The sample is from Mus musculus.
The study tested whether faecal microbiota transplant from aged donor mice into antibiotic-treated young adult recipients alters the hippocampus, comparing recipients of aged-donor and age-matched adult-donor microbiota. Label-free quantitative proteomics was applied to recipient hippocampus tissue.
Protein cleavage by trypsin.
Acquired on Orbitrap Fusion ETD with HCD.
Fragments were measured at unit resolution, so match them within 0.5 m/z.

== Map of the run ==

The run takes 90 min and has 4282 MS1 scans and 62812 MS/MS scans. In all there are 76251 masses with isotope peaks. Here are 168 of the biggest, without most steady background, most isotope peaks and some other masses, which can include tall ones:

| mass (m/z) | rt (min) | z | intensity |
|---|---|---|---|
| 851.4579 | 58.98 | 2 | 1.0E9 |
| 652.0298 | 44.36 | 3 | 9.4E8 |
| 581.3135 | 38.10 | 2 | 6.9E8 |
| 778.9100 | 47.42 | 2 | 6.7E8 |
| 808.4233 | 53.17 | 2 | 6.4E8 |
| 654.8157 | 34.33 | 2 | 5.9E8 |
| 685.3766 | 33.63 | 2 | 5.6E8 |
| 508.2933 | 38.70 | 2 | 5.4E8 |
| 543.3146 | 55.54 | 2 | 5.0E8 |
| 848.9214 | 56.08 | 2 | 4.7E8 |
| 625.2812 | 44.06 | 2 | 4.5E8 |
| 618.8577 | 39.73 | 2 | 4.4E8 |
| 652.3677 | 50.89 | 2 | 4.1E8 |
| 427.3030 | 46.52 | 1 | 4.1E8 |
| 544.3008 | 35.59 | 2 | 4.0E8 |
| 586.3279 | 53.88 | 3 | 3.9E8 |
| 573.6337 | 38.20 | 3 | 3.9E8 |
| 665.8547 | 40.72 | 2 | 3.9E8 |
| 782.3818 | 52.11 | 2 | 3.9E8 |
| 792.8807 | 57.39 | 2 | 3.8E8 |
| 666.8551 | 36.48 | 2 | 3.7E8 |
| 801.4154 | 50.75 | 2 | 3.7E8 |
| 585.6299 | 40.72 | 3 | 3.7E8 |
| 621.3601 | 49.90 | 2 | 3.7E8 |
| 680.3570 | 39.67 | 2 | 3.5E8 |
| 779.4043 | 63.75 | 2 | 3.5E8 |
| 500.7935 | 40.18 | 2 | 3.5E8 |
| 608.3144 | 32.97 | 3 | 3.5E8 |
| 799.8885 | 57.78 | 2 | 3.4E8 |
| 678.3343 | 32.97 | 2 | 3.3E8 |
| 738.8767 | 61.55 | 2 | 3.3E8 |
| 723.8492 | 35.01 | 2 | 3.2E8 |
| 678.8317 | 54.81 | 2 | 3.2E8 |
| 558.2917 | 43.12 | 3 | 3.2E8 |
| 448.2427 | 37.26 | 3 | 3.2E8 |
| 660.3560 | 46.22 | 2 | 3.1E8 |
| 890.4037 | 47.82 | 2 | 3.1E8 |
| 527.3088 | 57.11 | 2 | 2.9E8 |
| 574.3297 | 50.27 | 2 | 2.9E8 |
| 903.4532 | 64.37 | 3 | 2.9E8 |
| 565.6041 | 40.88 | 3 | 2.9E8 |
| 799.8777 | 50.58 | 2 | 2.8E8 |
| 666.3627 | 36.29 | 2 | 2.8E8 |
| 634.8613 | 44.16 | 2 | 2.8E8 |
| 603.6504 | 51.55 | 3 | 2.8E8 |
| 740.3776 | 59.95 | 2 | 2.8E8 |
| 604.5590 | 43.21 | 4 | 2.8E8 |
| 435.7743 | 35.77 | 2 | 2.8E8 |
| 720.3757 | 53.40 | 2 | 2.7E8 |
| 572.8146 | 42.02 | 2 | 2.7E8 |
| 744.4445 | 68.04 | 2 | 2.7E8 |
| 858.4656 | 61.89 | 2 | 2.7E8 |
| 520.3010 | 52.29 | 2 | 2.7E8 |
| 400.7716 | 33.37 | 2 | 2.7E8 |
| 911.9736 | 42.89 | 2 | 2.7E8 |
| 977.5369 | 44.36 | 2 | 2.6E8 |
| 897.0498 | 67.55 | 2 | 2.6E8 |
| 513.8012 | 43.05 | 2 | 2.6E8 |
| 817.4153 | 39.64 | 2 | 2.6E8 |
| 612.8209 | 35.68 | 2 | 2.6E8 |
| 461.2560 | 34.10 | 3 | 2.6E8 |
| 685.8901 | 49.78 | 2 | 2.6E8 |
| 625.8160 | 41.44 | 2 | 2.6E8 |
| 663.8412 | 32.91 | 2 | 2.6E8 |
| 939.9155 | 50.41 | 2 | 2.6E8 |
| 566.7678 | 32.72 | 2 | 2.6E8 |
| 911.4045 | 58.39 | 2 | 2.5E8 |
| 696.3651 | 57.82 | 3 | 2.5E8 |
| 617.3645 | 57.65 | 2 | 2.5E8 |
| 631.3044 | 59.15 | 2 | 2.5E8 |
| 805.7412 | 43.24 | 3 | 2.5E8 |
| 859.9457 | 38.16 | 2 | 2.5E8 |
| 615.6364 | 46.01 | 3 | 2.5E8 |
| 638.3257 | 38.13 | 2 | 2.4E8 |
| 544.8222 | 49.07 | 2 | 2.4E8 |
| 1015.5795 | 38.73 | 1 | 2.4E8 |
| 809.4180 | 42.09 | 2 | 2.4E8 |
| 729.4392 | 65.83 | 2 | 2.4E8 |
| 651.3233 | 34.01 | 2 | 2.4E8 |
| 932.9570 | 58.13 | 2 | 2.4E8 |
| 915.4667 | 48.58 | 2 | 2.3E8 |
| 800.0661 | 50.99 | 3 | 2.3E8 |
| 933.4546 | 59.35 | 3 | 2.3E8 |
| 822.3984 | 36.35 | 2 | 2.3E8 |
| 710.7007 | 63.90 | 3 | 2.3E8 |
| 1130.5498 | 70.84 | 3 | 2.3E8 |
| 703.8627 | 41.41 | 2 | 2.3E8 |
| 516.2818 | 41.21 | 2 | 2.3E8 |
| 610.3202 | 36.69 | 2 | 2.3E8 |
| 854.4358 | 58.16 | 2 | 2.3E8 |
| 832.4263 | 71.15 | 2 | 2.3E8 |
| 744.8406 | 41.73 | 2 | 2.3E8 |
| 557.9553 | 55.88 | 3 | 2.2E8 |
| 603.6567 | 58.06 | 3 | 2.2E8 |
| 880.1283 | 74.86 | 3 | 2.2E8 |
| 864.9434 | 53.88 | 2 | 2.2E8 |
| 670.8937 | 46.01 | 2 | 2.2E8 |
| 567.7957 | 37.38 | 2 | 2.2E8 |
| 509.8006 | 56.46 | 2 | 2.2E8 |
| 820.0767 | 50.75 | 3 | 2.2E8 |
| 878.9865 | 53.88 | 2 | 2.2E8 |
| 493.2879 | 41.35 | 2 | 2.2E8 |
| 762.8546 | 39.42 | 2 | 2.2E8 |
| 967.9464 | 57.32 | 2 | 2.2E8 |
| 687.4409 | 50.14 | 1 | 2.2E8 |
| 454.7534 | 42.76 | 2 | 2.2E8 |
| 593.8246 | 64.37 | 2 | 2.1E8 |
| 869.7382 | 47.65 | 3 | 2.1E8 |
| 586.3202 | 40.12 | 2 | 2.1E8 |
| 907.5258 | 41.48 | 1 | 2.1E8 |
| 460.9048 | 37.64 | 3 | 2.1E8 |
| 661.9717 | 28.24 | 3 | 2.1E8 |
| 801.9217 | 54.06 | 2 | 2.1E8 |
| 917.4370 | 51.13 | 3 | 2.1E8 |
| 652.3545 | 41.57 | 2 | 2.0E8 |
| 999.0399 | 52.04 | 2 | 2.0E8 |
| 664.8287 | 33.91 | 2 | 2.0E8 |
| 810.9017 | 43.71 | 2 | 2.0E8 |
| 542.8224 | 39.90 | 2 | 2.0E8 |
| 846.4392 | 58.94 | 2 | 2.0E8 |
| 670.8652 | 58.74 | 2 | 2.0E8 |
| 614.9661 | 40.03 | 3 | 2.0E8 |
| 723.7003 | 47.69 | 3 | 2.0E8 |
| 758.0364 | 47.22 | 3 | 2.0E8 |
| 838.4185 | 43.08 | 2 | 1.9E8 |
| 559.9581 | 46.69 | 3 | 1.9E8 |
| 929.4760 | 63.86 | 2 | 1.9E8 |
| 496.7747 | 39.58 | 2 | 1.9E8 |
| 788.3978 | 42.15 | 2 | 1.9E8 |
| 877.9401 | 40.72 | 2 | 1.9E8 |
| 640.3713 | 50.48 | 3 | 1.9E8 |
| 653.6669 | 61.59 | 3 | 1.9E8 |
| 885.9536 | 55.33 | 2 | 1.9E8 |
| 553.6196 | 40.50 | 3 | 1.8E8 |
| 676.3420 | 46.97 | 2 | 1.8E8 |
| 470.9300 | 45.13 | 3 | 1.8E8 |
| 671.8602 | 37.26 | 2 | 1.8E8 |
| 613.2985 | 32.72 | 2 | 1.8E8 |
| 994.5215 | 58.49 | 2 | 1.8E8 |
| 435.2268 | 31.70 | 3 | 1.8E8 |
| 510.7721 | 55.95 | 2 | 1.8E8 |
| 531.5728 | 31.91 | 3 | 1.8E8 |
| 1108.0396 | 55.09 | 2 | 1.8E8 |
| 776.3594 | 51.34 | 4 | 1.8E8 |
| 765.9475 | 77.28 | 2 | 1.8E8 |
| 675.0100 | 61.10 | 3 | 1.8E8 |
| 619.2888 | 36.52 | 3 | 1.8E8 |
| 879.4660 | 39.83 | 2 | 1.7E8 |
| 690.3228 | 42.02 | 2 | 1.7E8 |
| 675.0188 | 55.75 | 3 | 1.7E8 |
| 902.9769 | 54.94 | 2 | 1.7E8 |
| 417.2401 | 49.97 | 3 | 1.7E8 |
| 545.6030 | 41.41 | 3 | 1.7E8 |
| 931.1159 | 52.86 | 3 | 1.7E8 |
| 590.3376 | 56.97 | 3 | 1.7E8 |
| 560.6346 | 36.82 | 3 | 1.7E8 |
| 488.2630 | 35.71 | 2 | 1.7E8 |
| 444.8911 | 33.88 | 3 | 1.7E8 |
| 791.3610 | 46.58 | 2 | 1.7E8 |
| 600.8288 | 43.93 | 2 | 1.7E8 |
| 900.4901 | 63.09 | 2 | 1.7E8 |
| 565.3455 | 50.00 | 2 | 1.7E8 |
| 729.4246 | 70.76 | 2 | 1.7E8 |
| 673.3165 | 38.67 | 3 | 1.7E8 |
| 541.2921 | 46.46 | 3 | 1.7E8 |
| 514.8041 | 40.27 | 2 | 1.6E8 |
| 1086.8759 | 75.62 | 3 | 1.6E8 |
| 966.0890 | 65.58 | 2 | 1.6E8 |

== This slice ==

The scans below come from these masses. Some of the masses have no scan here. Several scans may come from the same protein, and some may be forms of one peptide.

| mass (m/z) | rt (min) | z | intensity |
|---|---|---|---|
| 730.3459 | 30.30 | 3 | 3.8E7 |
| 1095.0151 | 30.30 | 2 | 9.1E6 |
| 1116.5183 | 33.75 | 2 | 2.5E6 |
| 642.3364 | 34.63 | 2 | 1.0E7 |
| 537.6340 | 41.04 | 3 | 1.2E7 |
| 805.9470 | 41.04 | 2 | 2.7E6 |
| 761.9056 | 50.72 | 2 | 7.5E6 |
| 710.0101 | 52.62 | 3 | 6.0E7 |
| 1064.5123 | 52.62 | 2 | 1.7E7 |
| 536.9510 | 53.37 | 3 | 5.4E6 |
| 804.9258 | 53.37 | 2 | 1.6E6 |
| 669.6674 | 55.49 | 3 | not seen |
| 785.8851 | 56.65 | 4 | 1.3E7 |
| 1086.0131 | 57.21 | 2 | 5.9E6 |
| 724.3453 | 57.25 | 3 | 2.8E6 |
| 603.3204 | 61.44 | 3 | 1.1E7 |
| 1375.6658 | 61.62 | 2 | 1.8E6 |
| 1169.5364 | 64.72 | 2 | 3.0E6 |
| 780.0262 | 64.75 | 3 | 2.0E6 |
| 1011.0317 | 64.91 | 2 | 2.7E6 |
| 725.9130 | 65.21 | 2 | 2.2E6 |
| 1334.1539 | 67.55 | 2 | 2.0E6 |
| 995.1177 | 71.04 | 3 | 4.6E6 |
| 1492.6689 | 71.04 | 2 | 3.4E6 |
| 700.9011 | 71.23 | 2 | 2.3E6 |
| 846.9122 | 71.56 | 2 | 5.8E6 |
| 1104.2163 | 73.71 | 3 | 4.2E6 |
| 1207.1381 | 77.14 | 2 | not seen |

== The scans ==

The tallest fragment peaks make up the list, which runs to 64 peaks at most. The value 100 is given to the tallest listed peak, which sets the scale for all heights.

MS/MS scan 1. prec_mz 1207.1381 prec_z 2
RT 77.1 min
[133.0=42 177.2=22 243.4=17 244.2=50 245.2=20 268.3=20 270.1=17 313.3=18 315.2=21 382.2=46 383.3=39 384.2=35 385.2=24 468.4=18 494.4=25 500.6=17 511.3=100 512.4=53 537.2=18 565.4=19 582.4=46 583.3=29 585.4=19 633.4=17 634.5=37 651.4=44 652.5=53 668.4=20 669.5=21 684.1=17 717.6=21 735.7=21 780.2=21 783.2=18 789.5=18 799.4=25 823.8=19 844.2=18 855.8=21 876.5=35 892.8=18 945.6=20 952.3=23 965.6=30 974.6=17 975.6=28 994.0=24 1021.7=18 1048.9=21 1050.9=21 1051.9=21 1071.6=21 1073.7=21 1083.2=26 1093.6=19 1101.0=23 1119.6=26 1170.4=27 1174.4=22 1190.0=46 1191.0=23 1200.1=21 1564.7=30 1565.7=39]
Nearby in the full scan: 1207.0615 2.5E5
Matched peaks: none made
Proposed peptides: not identified

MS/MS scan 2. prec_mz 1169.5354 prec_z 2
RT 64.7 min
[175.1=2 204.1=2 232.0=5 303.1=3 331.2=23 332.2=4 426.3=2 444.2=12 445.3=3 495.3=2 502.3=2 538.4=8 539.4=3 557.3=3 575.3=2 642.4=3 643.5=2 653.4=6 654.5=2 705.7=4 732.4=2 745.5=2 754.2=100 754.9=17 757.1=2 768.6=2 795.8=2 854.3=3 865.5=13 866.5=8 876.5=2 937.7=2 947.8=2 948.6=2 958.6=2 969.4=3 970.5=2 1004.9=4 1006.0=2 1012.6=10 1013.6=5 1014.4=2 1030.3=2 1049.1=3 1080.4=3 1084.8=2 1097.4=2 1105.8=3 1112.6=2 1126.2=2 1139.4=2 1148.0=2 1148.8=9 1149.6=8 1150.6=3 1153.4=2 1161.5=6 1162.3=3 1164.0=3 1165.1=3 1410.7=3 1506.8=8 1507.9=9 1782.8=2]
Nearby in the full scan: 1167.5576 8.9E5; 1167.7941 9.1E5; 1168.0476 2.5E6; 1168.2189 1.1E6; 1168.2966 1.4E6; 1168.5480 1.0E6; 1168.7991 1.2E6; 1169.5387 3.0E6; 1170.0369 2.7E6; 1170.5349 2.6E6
Matched peaks:
  754.2 y(12)^2+
  331.2 b(3)
  865.5 y(7)
  444.2 b(4)
  1012.6 y(8)
  1507.9 y(12) isotope
  538.4 y(4)
  1506.8 y(12)
  866.5 y(7) isotope
  653.4 y(5)
  232.0 b(2)
  1013.6 y(8) isotope
  557.3 b(5)
  445.3 b(4) isotope
  303.1 a(3)
  175.1 y(1)
  654.5 y(5) isotope
  768.6 y(6)
  1782.8 b(15)-H2O
  426.3 b(4)-H2O
  204.1 a(2)
Proposed peptides:
1) [+43.0058]-GMVLLC[+57.0215]DPPYHFPDDLSYR, probability 0.90

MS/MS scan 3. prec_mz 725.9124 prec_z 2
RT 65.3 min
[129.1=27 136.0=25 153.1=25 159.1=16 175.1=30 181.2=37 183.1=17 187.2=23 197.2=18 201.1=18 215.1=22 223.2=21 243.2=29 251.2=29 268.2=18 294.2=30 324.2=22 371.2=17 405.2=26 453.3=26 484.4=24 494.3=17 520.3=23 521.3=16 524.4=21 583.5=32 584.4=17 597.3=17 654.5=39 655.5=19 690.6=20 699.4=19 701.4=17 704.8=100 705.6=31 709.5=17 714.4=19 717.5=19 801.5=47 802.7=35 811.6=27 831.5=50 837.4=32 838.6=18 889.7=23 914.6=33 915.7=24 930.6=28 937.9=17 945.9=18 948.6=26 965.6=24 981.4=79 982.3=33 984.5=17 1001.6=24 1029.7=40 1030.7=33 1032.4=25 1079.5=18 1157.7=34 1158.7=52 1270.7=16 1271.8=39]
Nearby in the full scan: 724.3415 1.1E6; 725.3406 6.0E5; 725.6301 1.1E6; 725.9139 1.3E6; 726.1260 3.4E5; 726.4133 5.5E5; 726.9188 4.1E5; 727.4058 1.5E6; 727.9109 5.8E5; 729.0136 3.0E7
Matched peaks:
  801.5 y(7)
  1029.7 y(9)
  654.5 y(6)
  181.2 b(1)
  1157.7 y(10)
  914.6 y(8)
  1030.7 y(9) isotope
  583.5 y(5)
  294.2 b(2)
  175.1 y(1)
  948.6 b(8)-NH3
  405.2 b(3)-NH3
  153.1 a(1)
  915.7 y(8) isotope
  965.6 b(8)
  520.3 b(4)-NH3
  655.5 y(6) isotope
  1270.7 y(11)
Proposed peptides:
1) [+43.0058]-HLQDLFAPLVVR, probability 0.85

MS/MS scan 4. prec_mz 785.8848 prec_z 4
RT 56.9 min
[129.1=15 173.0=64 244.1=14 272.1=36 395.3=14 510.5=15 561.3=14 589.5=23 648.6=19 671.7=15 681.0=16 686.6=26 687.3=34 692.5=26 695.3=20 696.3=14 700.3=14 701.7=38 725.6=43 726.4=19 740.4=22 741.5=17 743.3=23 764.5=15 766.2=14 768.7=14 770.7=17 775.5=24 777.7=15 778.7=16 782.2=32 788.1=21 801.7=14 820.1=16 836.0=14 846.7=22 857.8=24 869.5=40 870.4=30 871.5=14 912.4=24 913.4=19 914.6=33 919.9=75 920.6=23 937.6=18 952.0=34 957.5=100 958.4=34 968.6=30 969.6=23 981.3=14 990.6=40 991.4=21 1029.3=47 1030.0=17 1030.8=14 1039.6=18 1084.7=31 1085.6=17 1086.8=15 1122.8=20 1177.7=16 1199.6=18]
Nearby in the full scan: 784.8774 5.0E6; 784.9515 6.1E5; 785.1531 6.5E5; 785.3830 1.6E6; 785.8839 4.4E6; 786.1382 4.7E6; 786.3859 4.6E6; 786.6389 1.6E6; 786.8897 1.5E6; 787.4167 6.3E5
Matched peaks:
  957.5 y(24)^3+
  919.9 y(23)^3+
  173.0 b(1)
  1029.3 y(17)^2+
  990.6 y(25)^3+
  869.5 y(7)
  701.7 b(17)^3+
  272.1 b(2)
  914.6 b(15)^2+
  1084.7 b(9)
  968.6 y(8)
  686.6 y(17)^3+
  857.8 y(21)^3+
  969.6 y(8) isotope
  740.4 y(6)
  937.6 b(8)
  1039.6 y(9)
  1199.6 y(10)
  1085.6 b(9) isotope
  766.2 b(13)^2+
Proposed peptides:
1) [+43.0058]-EVLADRPLFPHVLC[+57.0215]HNC[+57.0215]AVEFNFGQK, probability 0.80

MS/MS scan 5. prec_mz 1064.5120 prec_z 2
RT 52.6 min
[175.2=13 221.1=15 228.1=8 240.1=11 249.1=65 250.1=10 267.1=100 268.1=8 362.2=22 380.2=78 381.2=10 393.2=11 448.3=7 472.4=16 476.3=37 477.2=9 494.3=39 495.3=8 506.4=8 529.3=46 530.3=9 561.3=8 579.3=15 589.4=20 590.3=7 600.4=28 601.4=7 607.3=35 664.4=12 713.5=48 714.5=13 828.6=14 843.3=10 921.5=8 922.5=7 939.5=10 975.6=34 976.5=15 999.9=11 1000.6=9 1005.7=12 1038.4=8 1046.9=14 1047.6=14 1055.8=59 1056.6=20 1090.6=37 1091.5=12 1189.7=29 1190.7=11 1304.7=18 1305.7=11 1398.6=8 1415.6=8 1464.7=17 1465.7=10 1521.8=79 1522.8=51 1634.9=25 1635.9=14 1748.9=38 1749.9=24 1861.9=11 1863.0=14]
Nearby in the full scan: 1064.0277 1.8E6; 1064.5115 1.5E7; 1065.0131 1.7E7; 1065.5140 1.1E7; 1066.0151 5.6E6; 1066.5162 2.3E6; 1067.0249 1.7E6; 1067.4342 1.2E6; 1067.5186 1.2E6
Matched peaks:
  267.1 b(2)
  1521.8 y(14)
  380.2 b(3)
  249.1 b(2)-H2O
  1055.8 p-H2O^2+
  1522.8 y(14) isotope
  713.5 y(7)
  529.3 y(5)
  494.3 b(4)
  1748.9 y(16)
  1090.6 y(10)
  476.3 b(4)-H2O
  607.3 b(5)
  975.6 y(9)
  1189.7 y(11)
  600.4 y(6)
  1634.9 y(15)
  1749.9 y(16) isotope
  362.2 b(3)-H2O
  589.4 b(5)-H2O
  1304.7 y(12)
  1464.7 y(13)
  472.4 y(4)
  579.3 a(5)
  976.5 y(9) isotope
  828.6 y(8)
  1863.0 y(17) isotope
  1635.9 y(15) isotope
  714.5 y(7) isotope
  175.2 y(1)
  1091.5 y(10) isotope
  664.4 b(6)
  1861.9 y(17)
  999.9 y(18)^2+
  1190.7 y(11) isotope
  1305.7 y(12) isotope
  939.5 b(8)
  381.2 b(3) isotope
  1465.7 y(13) isotope
  530.3 y(5) isotope
  495.3 b(4) isotope
  1398.6 b(12)-NH3
  921.5 b(8)-H2O
  1415.6 b(12)
  601.4 y(6) isotope
Proposed peptides:
1) EHINLGC[+57.0215]DVDFDIAGPSIR, probability 0.99

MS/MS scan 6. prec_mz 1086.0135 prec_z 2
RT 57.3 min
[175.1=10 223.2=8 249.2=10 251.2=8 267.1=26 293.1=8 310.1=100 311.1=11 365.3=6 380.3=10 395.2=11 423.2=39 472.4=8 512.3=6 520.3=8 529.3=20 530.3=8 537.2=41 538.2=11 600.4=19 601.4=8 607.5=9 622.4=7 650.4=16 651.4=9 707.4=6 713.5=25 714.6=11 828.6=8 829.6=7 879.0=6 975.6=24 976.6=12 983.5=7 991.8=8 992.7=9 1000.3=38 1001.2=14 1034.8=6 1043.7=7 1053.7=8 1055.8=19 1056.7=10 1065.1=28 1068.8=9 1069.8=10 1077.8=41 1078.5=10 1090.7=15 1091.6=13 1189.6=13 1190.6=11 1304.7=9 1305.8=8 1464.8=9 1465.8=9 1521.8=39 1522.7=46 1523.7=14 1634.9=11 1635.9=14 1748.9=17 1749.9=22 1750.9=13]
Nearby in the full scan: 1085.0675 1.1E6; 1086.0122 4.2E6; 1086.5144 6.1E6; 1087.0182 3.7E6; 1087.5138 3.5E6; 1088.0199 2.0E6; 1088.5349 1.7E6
Relative to scan 5, this peptide measures about 43.00 Da heavier. Shared peaks include scan 5's y(10), y(11), y(12), y(13), y(14), y(15), y(16) and y(18)^2+. Shifted by that mass: scan 5's b(2) to 310.1, b(3) to 423.2, b(4) to 537.2, b(5) to 650.4, b(6) to 707.4.
Matched peaks:
  310.1 b(2)
  1522.7 y(14) isotope
  537.2 b(4)
  1521.8 y(14)
  423.2 b(3)
  1000.3 y(18)^2+
  713.5 y(7)
  975.6 y(9)
  1749.9 y(16) isotope
  529.3 y(5)
  600.4 y(6)
  1748.9 y(16)
  650.4 b(5)
  1090.7 y(10)
  1189.6 y(11)
  1091.6 y(10) isotope
  976.6 y(9) isotope
  714.6 y(7) isotope
  1634.9 y(15)
  395.2 a(3)
  538.2 b(4) isotope
  1190.6 y(11) isotope
  175.1 y(1)
  1465.8 y(13) isotope
  1464.8 y(13)
  1304.7 y(12)
  530.3 y(5) isotope
  828.6 y(8)
  520.3 b(4)-NH3
  601.4 y(6) isotope
  1305.8 y(12) isotope
  293.1 b(2)-NH3
  472.4 y(4)
  622.4 a(5)
  512.3 y(5)-NH3
  707.4 b(6)
Proposed peptides:
1) [+43.0058]-EHINLGC[+57.0215]DVDFDIAGPSIR, probability 0.90

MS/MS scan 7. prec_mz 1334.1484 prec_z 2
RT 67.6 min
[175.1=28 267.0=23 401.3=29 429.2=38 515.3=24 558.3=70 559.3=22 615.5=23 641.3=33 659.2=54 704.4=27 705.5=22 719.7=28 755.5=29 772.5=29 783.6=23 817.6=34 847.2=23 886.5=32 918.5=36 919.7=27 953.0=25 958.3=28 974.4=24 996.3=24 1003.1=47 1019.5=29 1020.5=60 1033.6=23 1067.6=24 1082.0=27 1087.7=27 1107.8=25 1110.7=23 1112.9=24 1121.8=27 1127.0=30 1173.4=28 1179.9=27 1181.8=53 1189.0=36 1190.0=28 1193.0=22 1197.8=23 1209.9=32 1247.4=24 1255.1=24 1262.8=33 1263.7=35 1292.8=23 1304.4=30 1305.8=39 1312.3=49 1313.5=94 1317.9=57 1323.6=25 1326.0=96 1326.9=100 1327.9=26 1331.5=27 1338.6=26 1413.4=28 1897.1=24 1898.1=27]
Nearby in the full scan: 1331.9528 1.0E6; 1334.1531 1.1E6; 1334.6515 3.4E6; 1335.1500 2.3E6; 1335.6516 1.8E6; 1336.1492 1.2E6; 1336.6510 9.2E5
Matched peaks:
  1326.0 p-NH3^2+
  558.3 b(4)
  1317.9 y(12)
  659.2 b(5)
  429.2 b(3)
  918.5 y(8)
  1189.0 y(21)^2+
  1263.7 b(10)
  817.6 y(7)
  641.3 b(5)-H2O
  886.5 b(7)
  1019.5 y(9)
  401.3 y(3) or a(3)
  772.5 b(6)
  175.1 y(1)
  919.7 y(8) isotope
  704.4 y(6)
  1247.4 b(22)^2+
  996.3 y(18)-H2O^2+
  559.3 b(4) isotope
Proposed peptides:
1) [+43.0058]-TFHETLNC[+57.0215]C[+57.0215]GSNALTTLTTTILR, probability 0.85

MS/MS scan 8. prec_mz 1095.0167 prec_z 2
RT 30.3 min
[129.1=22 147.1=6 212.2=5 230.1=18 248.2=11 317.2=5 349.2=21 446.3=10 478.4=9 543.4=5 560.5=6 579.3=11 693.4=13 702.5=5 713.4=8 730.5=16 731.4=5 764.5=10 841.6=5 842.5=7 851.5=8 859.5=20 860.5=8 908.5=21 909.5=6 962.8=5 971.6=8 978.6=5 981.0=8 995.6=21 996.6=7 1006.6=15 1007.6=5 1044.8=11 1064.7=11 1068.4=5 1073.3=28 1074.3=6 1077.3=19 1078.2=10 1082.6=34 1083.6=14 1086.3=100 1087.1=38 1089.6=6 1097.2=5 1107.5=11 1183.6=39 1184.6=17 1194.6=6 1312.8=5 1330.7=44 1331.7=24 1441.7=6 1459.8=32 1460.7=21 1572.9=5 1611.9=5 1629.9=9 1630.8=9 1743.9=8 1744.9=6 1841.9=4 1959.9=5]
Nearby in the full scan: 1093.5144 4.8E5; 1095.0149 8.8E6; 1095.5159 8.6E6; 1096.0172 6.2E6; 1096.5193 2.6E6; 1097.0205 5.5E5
Matched peaks:
  1086.3 p-H2O^2+
  1330.7 y(13)
  1183.6 y(12)
  1082.6 y(11)
  1459.8 y(14)
  1331.7 y(13) isotope
  129.1 y(1)-H2O
  995.6 y(10)
  1460.7 y(14) isotope
  349.2 y(3)
  908.5 y(9)
  859.5 b(8)
  230.1 b(2)
  1184.6 y(12) isotope
  730.5 b(7)
  1006.6 b(9)
  1083.6 y(11) isotope
  693.4 y(6)
  579.3 y(5)
  1044.8 y(20)^2+
  1107.5 b(10)
  248.2 y(2)
  446.3 b(4)
  764.5 y(7)
  1630.8 y(16) isotope
  1629.9 y(16)
  478.4 y(4)
  860.5 b(8) isotope
  713.4 b(7)-NH3
  851.5 y(8)
  1743.9 y(17)
  996.6 y(10) isotope
  842.5 b(8)-NH3
  1744.9 y(17) isotope
  1194.6 b(11)
  560.5 b(5)
  1089.6 b(10)-H2O
  147.1 y(1)
  909.5 y(9) isotope
  1441.7 y(14)-H2O
  1959.9 y(19)
  543.4 b(5)-NH3
  841.6 b(8)-H2O
  731.4 b(7) isotope
  1007.6 b(9) isotope
  1312.8 y(13)-H2O
  1572.9 y(15)
  317.2 b(3)
  1611.9 y(16)-H2O
  212.2 b(2)-H2O
  702.5 a(7)
Proposed peptides:
1) TKSENGLEFTSSGSANTETTK, probability 0.99

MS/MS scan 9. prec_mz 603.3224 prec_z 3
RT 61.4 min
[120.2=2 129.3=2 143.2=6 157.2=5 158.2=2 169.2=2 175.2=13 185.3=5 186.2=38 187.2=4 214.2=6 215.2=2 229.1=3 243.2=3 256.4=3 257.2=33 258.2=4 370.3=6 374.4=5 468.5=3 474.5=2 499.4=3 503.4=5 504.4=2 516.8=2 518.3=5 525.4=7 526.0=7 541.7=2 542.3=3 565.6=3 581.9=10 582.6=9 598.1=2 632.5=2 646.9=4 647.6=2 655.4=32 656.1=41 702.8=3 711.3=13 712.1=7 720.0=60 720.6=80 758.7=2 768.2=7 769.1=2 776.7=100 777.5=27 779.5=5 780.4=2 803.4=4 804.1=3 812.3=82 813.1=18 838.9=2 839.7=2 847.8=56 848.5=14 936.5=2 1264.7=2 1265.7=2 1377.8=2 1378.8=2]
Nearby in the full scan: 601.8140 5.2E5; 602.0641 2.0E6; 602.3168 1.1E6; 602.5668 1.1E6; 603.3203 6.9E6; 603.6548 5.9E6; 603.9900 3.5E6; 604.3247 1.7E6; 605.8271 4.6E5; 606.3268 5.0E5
Matched peaks:
  776.7 y(12)^2+
  812.3 y(13)^2+
  720.0 y(11)^2+
  847.8 y(14)^2+
  186.2 b(2)
  257.2 b(3)
  655.4 y(10)^2+
  175.2 y(1)
  711.3 y(11)-H2O^2+ or y(11)-NH3^2+
  581.9 y(9)^2+
  525.4 y(8)^2+
  370.3 b(4)
  779.5 y(6)
  503.4 y(4)
  157.2 y(1)-H2O
  374.4 y(3)
  499.4 b(5)
  468.5 y(7)^2+
  229.1 a(3)
  780.4 y(6) isotope
  632.5 y(5)
  504.4 y(4) isotope
Proposed peptides:
1) [+43.0058]-AAALEFLNRFEEAKR, probability 0.85

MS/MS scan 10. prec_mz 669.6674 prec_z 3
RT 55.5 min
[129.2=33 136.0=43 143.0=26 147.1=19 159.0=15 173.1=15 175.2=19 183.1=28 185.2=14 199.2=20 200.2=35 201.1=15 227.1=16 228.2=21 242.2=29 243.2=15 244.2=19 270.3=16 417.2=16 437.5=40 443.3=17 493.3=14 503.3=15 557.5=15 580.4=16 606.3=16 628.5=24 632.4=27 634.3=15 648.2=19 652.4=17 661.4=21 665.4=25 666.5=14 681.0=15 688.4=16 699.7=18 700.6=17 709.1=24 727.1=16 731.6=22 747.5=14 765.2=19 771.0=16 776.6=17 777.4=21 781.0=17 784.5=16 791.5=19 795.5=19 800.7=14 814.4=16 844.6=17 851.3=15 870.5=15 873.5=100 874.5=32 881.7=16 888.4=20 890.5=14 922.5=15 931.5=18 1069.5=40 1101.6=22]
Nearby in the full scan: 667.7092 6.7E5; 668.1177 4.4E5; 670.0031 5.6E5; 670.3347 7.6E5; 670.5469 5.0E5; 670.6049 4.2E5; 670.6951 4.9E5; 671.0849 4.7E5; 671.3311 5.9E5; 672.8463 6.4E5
Matched peaks:
  873.5 y(7)
  136.0 imm. Y
  437.5 y(7)^2+
  200.2 a(2)
  874.5 y(7) isotope
  665.4 y(12)^2+
  709.1 y(13)^2+
  1101.6 y(9)
  228.2 b(2)
  661.4 b(6)-NH3
  175.2 y(1)
  776.6 y(6)
  606.3 y(4)
  890.5 y(16)^2+
Proposed peptides:
1) QVYSLSGNGPMPGLHFFR, probability 0.99

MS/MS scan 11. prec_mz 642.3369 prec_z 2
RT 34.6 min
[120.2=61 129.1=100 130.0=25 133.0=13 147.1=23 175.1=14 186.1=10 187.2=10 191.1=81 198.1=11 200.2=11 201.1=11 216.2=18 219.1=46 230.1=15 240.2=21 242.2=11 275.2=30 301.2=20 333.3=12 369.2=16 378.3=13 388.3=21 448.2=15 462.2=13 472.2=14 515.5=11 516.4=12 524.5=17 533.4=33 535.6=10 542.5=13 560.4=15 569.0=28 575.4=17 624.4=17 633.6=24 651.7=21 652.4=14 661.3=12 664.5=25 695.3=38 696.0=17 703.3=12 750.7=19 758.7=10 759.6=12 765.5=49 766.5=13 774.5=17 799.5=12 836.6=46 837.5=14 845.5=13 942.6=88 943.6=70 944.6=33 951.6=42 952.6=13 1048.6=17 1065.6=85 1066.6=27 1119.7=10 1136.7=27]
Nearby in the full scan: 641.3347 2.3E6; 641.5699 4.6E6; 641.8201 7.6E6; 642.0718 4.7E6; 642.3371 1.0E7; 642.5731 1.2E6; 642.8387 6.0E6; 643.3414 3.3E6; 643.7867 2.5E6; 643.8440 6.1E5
Matched peaks:
  129.1 y(1)-H2O
  1065.6 y(9)
  191.1 a(2)
  120.2 a(1)
  219.1 b(2)
  533.4 y(9)^2+
  275.2 y(2)
  569.0 y(10)^2+
  1136.7 y(10)
  1066.6 y(9) isotope
  633.6 p-H2O^2+
  147.1 y(1)
  388.3 y(3)
  1048.6 y(9)-NH3
  952.6 y(8)
  201.1 b(2)-H2O
  1119.7 y(10)-NH3 or b(10)-H2O
Proposed peptides:
1) M[+15.9949]AILYNSSLQK, probability 0.95

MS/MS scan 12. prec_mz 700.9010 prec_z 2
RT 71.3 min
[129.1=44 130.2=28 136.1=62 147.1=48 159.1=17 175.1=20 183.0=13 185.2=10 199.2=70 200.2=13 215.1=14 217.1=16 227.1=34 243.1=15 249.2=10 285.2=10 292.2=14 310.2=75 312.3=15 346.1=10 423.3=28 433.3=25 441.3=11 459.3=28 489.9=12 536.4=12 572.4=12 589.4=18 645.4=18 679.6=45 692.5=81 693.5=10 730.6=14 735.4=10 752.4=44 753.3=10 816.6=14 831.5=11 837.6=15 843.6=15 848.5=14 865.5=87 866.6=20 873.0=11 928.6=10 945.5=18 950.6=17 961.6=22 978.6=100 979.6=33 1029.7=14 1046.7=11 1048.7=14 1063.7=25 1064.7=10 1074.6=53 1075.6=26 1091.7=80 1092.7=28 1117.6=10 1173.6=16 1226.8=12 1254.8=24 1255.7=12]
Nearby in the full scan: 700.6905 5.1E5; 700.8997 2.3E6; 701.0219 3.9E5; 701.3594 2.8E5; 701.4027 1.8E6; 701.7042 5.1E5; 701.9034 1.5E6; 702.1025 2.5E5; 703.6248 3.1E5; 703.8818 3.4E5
Matched peaks:
  978.6 b(7)
  865.5 b(6)
  1091.7 b(8)
  310.2 y(2)
  136.1 imm. Y
  147.1 y(1)
  129.1 y(1)-H2O
  752.4 b(5)
  979.6 b(7) isotope
  423.3 y(3)
  1092.7 b(8) isotope
  1063.7 a(8)
  433.3 b(6)^2+
  1254.8 b(9)
  961.6 b(7)-NH3
  866.6 b(6) isotope
  589.4 b(4)
  950.6 a(7)
  292.2 y(2)-H2O
  848.5 b(6)-NH3
  536.4 y(4)
  572.4 b(4)-NH3
  1255.7 b(9) isotope
  489.9 b(7)^2+
  753.3 b(5) isotope
  285.2 a(2)
  735.4 b(5)-NH3
Proposed peptides:
1) [+43.0058]-RLFEYILLYK, probability 0.55

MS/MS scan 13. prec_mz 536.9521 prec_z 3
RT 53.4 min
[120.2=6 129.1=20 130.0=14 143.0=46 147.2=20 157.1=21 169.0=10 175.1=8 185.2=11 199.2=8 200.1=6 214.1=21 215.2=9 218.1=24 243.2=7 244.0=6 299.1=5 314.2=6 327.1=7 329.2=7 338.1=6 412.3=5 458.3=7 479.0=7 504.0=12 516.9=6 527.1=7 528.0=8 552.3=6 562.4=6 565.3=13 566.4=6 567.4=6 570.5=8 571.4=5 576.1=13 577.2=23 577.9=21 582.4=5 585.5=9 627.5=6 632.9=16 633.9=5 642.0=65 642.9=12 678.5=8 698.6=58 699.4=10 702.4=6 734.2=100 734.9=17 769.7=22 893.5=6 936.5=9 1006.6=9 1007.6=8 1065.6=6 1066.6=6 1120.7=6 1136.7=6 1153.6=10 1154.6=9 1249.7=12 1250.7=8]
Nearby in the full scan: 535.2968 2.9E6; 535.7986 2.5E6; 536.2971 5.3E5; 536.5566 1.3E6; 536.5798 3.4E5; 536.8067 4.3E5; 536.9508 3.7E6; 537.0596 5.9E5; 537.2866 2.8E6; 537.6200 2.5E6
Matched peaks:
  734.2 y(12)^2+
  642.0 y(10)^2+
  698.6 y(11)^2+
  143.0 b(2)
  218.1 y(2)
  577.2 y(9)^2+
  769.7 y(13)^2+
  214.1 b(3)
  147.2 y(1)
  129.1 y(1)-H2O
  632.9 y(10)-H2O^2+
  504.0 y(8)^2+
  1153.6 y(9)
  1006.6 y(8)
  1154.6 y(9) isotope
  329.2 y(3)-H2O
  458.3 y(4)-H2O
  327.1 b(4)
  120.2 imm. F
  567.4 b(10)^2+
  1136.7 y(9)-NH3
  893.5 y(7)
Proposed peptides:
1) AAALEFLNRFEEAK, probability 0.99

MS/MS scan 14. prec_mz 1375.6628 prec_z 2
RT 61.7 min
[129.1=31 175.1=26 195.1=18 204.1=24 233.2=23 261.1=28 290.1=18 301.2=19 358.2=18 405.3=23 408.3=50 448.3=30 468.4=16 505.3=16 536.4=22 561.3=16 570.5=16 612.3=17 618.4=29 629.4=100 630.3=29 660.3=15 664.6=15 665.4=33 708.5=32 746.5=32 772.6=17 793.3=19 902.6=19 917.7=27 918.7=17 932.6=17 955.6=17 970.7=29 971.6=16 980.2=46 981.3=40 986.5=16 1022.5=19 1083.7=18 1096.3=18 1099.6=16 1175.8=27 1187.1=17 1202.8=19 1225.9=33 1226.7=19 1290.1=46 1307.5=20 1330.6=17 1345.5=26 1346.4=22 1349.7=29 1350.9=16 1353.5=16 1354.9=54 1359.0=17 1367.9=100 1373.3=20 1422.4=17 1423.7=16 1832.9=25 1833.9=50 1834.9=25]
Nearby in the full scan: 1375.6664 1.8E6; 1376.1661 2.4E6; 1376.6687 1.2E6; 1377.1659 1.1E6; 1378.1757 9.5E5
Matched peaks:
  629.4 y(5)
  1290.1 y(21)^2+
  1225.9 y(20)^2+
  746.5 y(12)^2+
  708.5 b(5)
  970.7 y(8)
  630.3 y(5) isotope
  175.1 y(1)
  1832.9 y(15)
  301.2 b(2)
  290.1 y(2)
  1083.7 y(9)
  612.3 y(5)-NH3
  971.6 y(8) isotope
  561.3 b(4)
Proposed peptides:
1) [+43.0058]-EKPYFPIPEDC[+57.0215]TFIQNVPLEDR, probability 0.35

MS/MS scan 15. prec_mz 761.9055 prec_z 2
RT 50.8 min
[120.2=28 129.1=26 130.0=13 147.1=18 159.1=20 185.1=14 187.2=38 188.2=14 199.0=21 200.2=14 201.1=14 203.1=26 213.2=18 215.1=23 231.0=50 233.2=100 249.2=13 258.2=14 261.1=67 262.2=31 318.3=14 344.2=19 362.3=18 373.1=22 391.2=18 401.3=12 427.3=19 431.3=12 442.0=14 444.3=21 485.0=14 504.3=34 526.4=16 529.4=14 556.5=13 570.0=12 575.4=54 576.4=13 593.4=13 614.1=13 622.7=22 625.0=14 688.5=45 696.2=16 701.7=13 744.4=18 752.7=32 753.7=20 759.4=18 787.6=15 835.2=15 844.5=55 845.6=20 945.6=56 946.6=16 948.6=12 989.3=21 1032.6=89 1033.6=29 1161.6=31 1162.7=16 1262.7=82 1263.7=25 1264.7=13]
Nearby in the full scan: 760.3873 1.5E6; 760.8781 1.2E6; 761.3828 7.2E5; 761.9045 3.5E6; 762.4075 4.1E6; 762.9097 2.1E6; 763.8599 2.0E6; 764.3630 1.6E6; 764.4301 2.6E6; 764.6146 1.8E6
Matched peaks:
  233.2 a(2)
  1032.6 y(10)
  1262.7 y(12)
  261.1 b(2)
  945.6 y(9)
  844.5 y(8)
  575.4 y(5)
  688.5 y(6)
  504.3 y(4)
  752.7 p-H2O^2+
  1161.6 y(11)
  1033.6 y(10) isotope
  120.2 imm. F
  129.1 y(1)-H2O
  1263.7 y(12) isotope
  845.6 y(8) isotope
  344.2 b(3)-H2O
  391.2 y(3)
  147.1 y(1)
  362.3 b(3)
  946.6 y(9) isotope
  1162.7 y(11) isotope
  787.6 y(7)
  576.4 y(5) isotope
  948.6 b(9)
Proposed peptides:
1) LFTESTGVLALEDK, probability 0.99

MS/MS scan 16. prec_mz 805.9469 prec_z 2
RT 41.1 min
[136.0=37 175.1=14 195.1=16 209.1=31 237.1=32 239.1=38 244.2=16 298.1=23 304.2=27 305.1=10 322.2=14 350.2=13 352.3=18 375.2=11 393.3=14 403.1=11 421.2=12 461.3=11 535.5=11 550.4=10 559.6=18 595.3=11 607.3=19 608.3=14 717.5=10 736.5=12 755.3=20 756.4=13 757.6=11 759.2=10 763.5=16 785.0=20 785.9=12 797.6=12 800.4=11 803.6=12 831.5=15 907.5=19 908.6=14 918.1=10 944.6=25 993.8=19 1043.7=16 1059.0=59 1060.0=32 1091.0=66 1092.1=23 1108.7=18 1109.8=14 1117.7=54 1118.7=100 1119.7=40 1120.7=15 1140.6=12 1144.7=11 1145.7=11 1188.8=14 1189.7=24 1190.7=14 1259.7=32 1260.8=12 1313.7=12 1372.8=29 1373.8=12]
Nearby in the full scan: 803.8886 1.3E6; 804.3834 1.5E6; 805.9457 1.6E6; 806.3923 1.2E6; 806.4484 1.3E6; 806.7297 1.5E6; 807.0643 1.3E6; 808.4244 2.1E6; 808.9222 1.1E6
Matched peaks:
  239.1 b(2)
  1259.7 y(11)
  1372.8 y(12)
  304.2 y(2)
  944.6 y(8)
  1189.7 b(11)-NH3
  352.3 b(3)
  1043.7 y(9)
  831.5 y(7)
  175.1 y(1)
  1188.8 b(11)-H2O
  1190.7 b(11)-NH3 isotope
  1260.8 y(11) isotope
  1373.8 y(12) isotope
  1144.7 y(10)
  717.5 y(6)
Proposed peptides:
1) THIDTVINALKTER, probability 0.99

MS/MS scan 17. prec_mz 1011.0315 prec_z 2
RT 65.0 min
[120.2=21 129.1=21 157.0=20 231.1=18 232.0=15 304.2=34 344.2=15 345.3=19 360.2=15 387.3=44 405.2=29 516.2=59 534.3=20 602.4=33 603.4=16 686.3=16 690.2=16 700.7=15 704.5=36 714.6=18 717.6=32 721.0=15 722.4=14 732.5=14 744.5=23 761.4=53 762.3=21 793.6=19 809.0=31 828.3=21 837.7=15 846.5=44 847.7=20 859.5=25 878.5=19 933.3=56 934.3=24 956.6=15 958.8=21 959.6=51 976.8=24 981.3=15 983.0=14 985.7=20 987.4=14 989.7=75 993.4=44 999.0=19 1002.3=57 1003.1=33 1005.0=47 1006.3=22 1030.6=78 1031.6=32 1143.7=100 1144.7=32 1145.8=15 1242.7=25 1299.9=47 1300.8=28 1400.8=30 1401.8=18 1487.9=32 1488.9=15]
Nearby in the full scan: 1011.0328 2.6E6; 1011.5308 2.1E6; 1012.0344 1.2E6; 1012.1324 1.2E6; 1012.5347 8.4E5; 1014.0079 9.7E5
Matched peaks:
  1143.7 y(10)
  1030.6 y(9)
  516.2 b(4)-H2O or y(9)^2+
  1002.3 p-H2O^2+
  933.3 y(17)^2+
  761.4 b(7)-H2O
  959.6 y(8)
  1299.9 y(12)
  846.5 y(7)
  387.3 b(3)-H2O
  304.2 b(2)
  602.4 y(5)
  1031.6 y(9) isotope
  1487.9 y(14)
  1144.7 y(10) isotope
  717.6 y(6)
  809.0 y(15)^2+
  1400.8 y(13)
  405.2 b(3)
  1300.8 y(12) isotope
  1242.7 y(11)
  859.5 y(16)^2+
  744.5 y(14)^2+
  762.3 b(7)-H2O isotope
  129.1 a(1)
  120.2 imm. F
  534.3 b(4)
  345.3 y(3)
  878.5 b(8)
  1488.9 y(14) isotope
  722.4 b(6)
Proposed peptides:
1) [+43.0058]-LFTESTGVLALEDKELGR, probability 0.85

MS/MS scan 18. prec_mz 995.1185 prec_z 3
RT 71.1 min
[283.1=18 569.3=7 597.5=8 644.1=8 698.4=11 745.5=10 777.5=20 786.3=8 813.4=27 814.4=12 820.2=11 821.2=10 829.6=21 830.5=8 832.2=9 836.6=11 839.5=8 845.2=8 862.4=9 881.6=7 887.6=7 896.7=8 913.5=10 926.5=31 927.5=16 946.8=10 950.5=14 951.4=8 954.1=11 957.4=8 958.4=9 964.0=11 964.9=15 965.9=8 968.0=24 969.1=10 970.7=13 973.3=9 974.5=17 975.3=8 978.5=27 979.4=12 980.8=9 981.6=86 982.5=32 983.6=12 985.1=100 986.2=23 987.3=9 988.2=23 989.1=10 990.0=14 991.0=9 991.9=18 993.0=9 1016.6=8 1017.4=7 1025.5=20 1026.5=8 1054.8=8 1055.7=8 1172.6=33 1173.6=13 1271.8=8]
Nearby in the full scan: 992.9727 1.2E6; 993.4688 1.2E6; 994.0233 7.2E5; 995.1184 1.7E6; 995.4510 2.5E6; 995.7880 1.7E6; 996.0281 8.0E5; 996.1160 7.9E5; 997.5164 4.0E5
Matched peaks:
  1172.6 y(9)
  926.5 y(7)
  813.4 y(6)
  1025.5 y(8)
  777.5 y(13)^2+
  927.5 y(7) isotope
  1173.6 y(9) isotope
  814.4 y(6) isotope
  698.4 y(5)
  1026.5 y(8) isotope
  1271.8 y(10)
  569.3 y(4)
Proposed peptides:
1) LNDSYSC[+57.0215]LGWFSPGQVFVLDEYC[+57.0215]AR, probability 0.90

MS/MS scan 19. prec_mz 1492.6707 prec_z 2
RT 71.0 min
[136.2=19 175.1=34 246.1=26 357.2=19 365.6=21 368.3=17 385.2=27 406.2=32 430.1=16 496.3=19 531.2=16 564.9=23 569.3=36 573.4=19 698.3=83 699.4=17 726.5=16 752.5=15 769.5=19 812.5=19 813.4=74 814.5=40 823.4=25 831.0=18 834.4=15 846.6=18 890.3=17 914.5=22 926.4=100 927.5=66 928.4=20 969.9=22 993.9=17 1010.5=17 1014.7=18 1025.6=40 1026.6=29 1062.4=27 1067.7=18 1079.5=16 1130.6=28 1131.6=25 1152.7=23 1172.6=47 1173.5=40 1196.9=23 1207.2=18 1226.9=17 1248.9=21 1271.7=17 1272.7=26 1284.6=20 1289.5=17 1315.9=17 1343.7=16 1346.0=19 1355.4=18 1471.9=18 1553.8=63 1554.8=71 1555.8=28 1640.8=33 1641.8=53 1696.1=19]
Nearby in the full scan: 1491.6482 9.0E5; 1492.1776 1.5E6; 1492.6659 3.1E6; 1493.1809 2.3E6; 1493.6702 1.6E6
Matched peaks:
  926.4 y(7)
  698.3 y(5)
  813.4 y(6)
  1554.8 y(13) isotope
  927.5 y(7) isotope
  1553.8 y(13)
  1172.6 y(9)
  814.5 y(6) isotope
  1025.6 y(8)
  1173.5 y(9) isotope
  569.3 y(4)
  175.1 y(1)
  1640.8 y(14)
  406.2 y(3)
  1026.6 y(8) isotope
  246.1 y(2)
  823.4 b(7)-NH3
  1152.7 y(19)^2+
  136.2 imm. Y
  699.4 y(5) isotope
  1271.7 y(10)
  1010.5 b(9)
  430.1 b(4)
  1343.7 b(11)
Proposed peptides:
1) LNDSYSC[+57.0215]LGWFSPGQVFVLDEYC[+57.0215]AR via the M+1 peak, probability 0.45
2) LNDSYSC[+57.0215]LGWFSPGQ[+0.9840]VFVLDEYC[+57.0215]AR, probability 0.35

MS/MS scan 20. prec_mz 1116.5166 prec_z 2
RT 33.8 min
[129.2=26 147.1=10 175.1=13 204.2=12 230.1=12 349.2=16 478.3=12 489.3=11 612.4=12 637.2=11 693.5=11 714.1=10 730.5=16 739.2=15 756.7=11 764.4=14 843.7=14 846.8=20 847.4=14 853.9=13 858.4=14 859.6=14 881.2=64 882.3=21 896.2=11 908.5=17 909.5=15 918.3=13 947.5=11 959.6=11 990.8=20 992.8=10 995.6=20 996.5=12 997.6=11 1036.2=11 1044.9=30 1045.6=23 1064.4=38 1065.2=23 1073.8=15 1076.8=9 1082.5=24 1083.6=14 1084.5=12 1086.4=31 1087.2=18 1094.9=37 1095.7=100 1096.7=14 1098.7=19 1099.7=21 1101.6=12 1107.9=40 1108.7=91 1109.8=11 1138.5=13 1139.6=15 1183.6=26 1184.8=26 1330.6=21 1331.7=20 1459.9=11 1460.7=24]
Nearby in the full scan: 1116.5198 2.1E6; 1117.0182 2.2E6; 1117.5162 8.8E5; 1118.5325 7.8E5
Matched peaks:
  1107.9 p-H2O^2+
  129.2 y(1)-H2O
  1183.6 y(12)
  1082.5 y(11)
  1330.6 y(13)
  1331.7 y(13) isotope
  995.6 y(10)
  908.5 y(9)
  730.5 y(14)^2+
  349.2 y(3)
  764.4 y(7)
  1083.6 y(11) isotope
  478.3 y(4)
  996.5 y(10) isotope
  489.3 b(4)
  693.5 y(6)
  147.1 y(1)
Proposed peptides:
1) [+43.0058]-TKSENGLEFTSSGSANTETTK, probability 0.30
2) TK[+43.0058]SENGLEFTSSGSANTETTK, probability 0.05

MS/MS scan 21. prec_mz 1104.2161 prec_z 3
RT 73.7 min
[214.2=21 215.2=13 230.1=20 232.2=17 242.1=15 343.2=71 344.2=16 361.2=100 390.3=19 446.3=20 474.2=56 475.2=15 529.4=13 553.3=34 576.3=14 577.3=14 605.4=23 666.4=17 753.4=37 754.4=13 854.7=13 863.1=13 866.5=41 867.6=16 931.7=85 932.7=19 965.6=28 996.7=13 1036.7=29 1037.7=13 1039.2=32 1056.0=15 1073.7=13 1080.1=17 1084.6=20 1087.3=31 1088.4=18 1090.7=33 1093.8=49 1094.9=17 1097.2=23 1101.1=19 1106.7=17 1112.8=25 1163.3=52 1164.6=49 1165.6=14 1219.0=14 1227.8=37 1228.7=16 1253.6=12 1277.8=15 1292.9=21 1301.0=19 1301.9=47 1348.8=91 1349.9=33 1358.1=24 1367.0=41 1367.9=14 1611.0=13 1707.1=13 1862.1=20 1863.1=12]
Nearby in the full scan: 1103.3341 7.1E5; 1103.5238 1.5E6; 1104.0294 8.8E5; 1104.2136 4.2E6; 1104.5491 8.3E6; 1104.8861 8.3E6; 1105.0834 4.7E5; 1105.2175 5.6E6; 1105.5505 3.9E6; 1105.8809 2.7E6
Matched peaks: none made
Proposed peptides: none found

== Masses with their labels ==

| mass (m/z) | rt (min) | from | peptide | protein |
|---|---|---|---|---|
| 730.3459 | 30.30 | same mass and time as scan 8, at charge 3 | TKSENGLEFTSSGSANTETTK | Vdac1 |
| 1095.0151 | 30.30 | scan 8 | TKSENGLEFTSSGSANTETTK | Vdac1 |
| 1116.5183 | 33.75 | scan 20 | [+43.0058]-TKSENGLEFTSSGSANTETTK (only a guess) | Vdac1, if the peptide is right |
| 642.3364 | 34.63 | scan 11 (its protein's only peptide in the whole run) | M[+15.9949]AILYNSSLQK | Or51g1 (rests on one peptide) |
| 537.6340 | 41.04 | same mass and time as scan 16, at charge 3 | THIDTVINALKTER | Ap2a1 |
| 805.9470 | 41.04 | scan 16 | THIDTVINALKTER | Ap2a1 |
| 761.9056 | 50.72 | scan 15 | LFTESTGVLALEDK | Cadps (or a close relative) |
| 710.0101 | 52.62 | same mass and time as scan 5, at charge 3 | EHINLGC[+57.0215]DVDFDIAGPSIR | Vdac1 |
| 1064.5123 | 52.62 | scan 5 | EHINLGC[+57.0215]DVDFDIAGPSIR | Vdac1 |
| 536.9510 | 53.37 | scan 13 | AAALEFLNRFEEAK | Stip1 |
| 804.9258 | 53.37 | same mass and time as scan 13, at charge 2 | AAALEFLNRFEEAK | Stip1 |
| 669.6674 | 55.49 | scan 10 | QVYSLSGNGPMPGLHFFR | Dgkb |
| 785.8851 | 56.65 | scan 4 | [+43.0058]-EVLADRPLFPHVLC[+57.0215]HNC[+57.0215]AVEFNFGQK (uncertain) | Hnrnpu, if the peptide is right |
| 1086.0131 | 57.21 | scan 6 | [+43.0058]-EHINLGC[+57.0215]DVDFDIAGPSIR | Vdac1 |
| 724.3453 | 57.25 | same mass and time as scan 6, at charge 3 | [+43.0058]-EHINLGC[+57.0215]DVDFDIAGPSIR | Vdac1 |
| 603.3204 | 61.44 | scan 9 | [+43.0058]-AAALEFLNRFEEAKR | Stip1 |
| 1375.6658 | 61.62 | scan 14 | [+43.0058]-EKPYFPIPEDC[+57.0215]TFIQNVPLEDR (only a guess) | Hnrnpu, if the peptide is right |
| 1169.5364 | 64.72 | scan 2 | [+43.0058]-GMVLLC[+57.0215]DPPYHFPDDLSYR | Cntn1 |
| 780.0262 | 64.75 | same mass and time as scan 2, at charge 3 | [+43.0058]-GMVLLC[+57.0215]DPPYHFPDDLSYR | Cntn1 |
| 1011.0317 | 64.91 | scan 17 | [+43.0058]-LFTESTGVLALEDKELGR | Cadps (or a close relative) |
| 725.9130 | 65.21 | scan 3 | [+43.0058]-HLQDLFAPLVVR | Cadps |
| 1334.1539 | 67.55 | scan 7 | [+43.0058]-TFHETLNC[+57.0215]C[+57.0215]GSNALTTLTTTILR | Cd81 |
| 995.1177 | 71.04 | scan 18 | LNDSYSC[+57.0215]LGWFSPGQVFVLDEYC[+57.0215]AR | Cadps (or a close relative) |
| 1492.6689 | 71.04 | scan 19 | LNDSYSC[+57.0215]LGWFSPGQVFVLDEYC[+57.0215]AR via the M+1 peak (uncertain) | Cadps (or a close relative) |
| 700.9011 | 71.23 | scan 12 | [+43.0058]-RLFEYILLYK (uncertain) | Epdr1, if the peptide is right |
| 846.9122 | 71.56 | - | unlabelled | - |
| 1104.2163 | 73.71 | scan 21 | unlabelled | - |
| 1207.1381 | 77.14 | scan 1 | unlabelled | - |

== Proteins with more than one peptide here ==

- Scans 3, 15, 17, 18 and 19: 4 peptides of Calcium-dependent secretion activator 1 (Cadps, Q80TJ1). These scans cover residues 460-477, 696-720 and 974-985 of its 1355 residues. 3 of the peptides could also come from a close relative.
- Scans 5, 6 and 8: 2 peptides of Non-selective voltage-gated ion channel VDAC1 (Vdac1, Q60932). These scans cover residues 46-66 and 134-152 of its 296 residues. Scan 20 may belong here too.
- Scans 9 and 13: 2 peptides of Stress-induced-phosphoprotein 1 (Stip1, Q60864). These scans cover residues 79-93 of its 543 residues.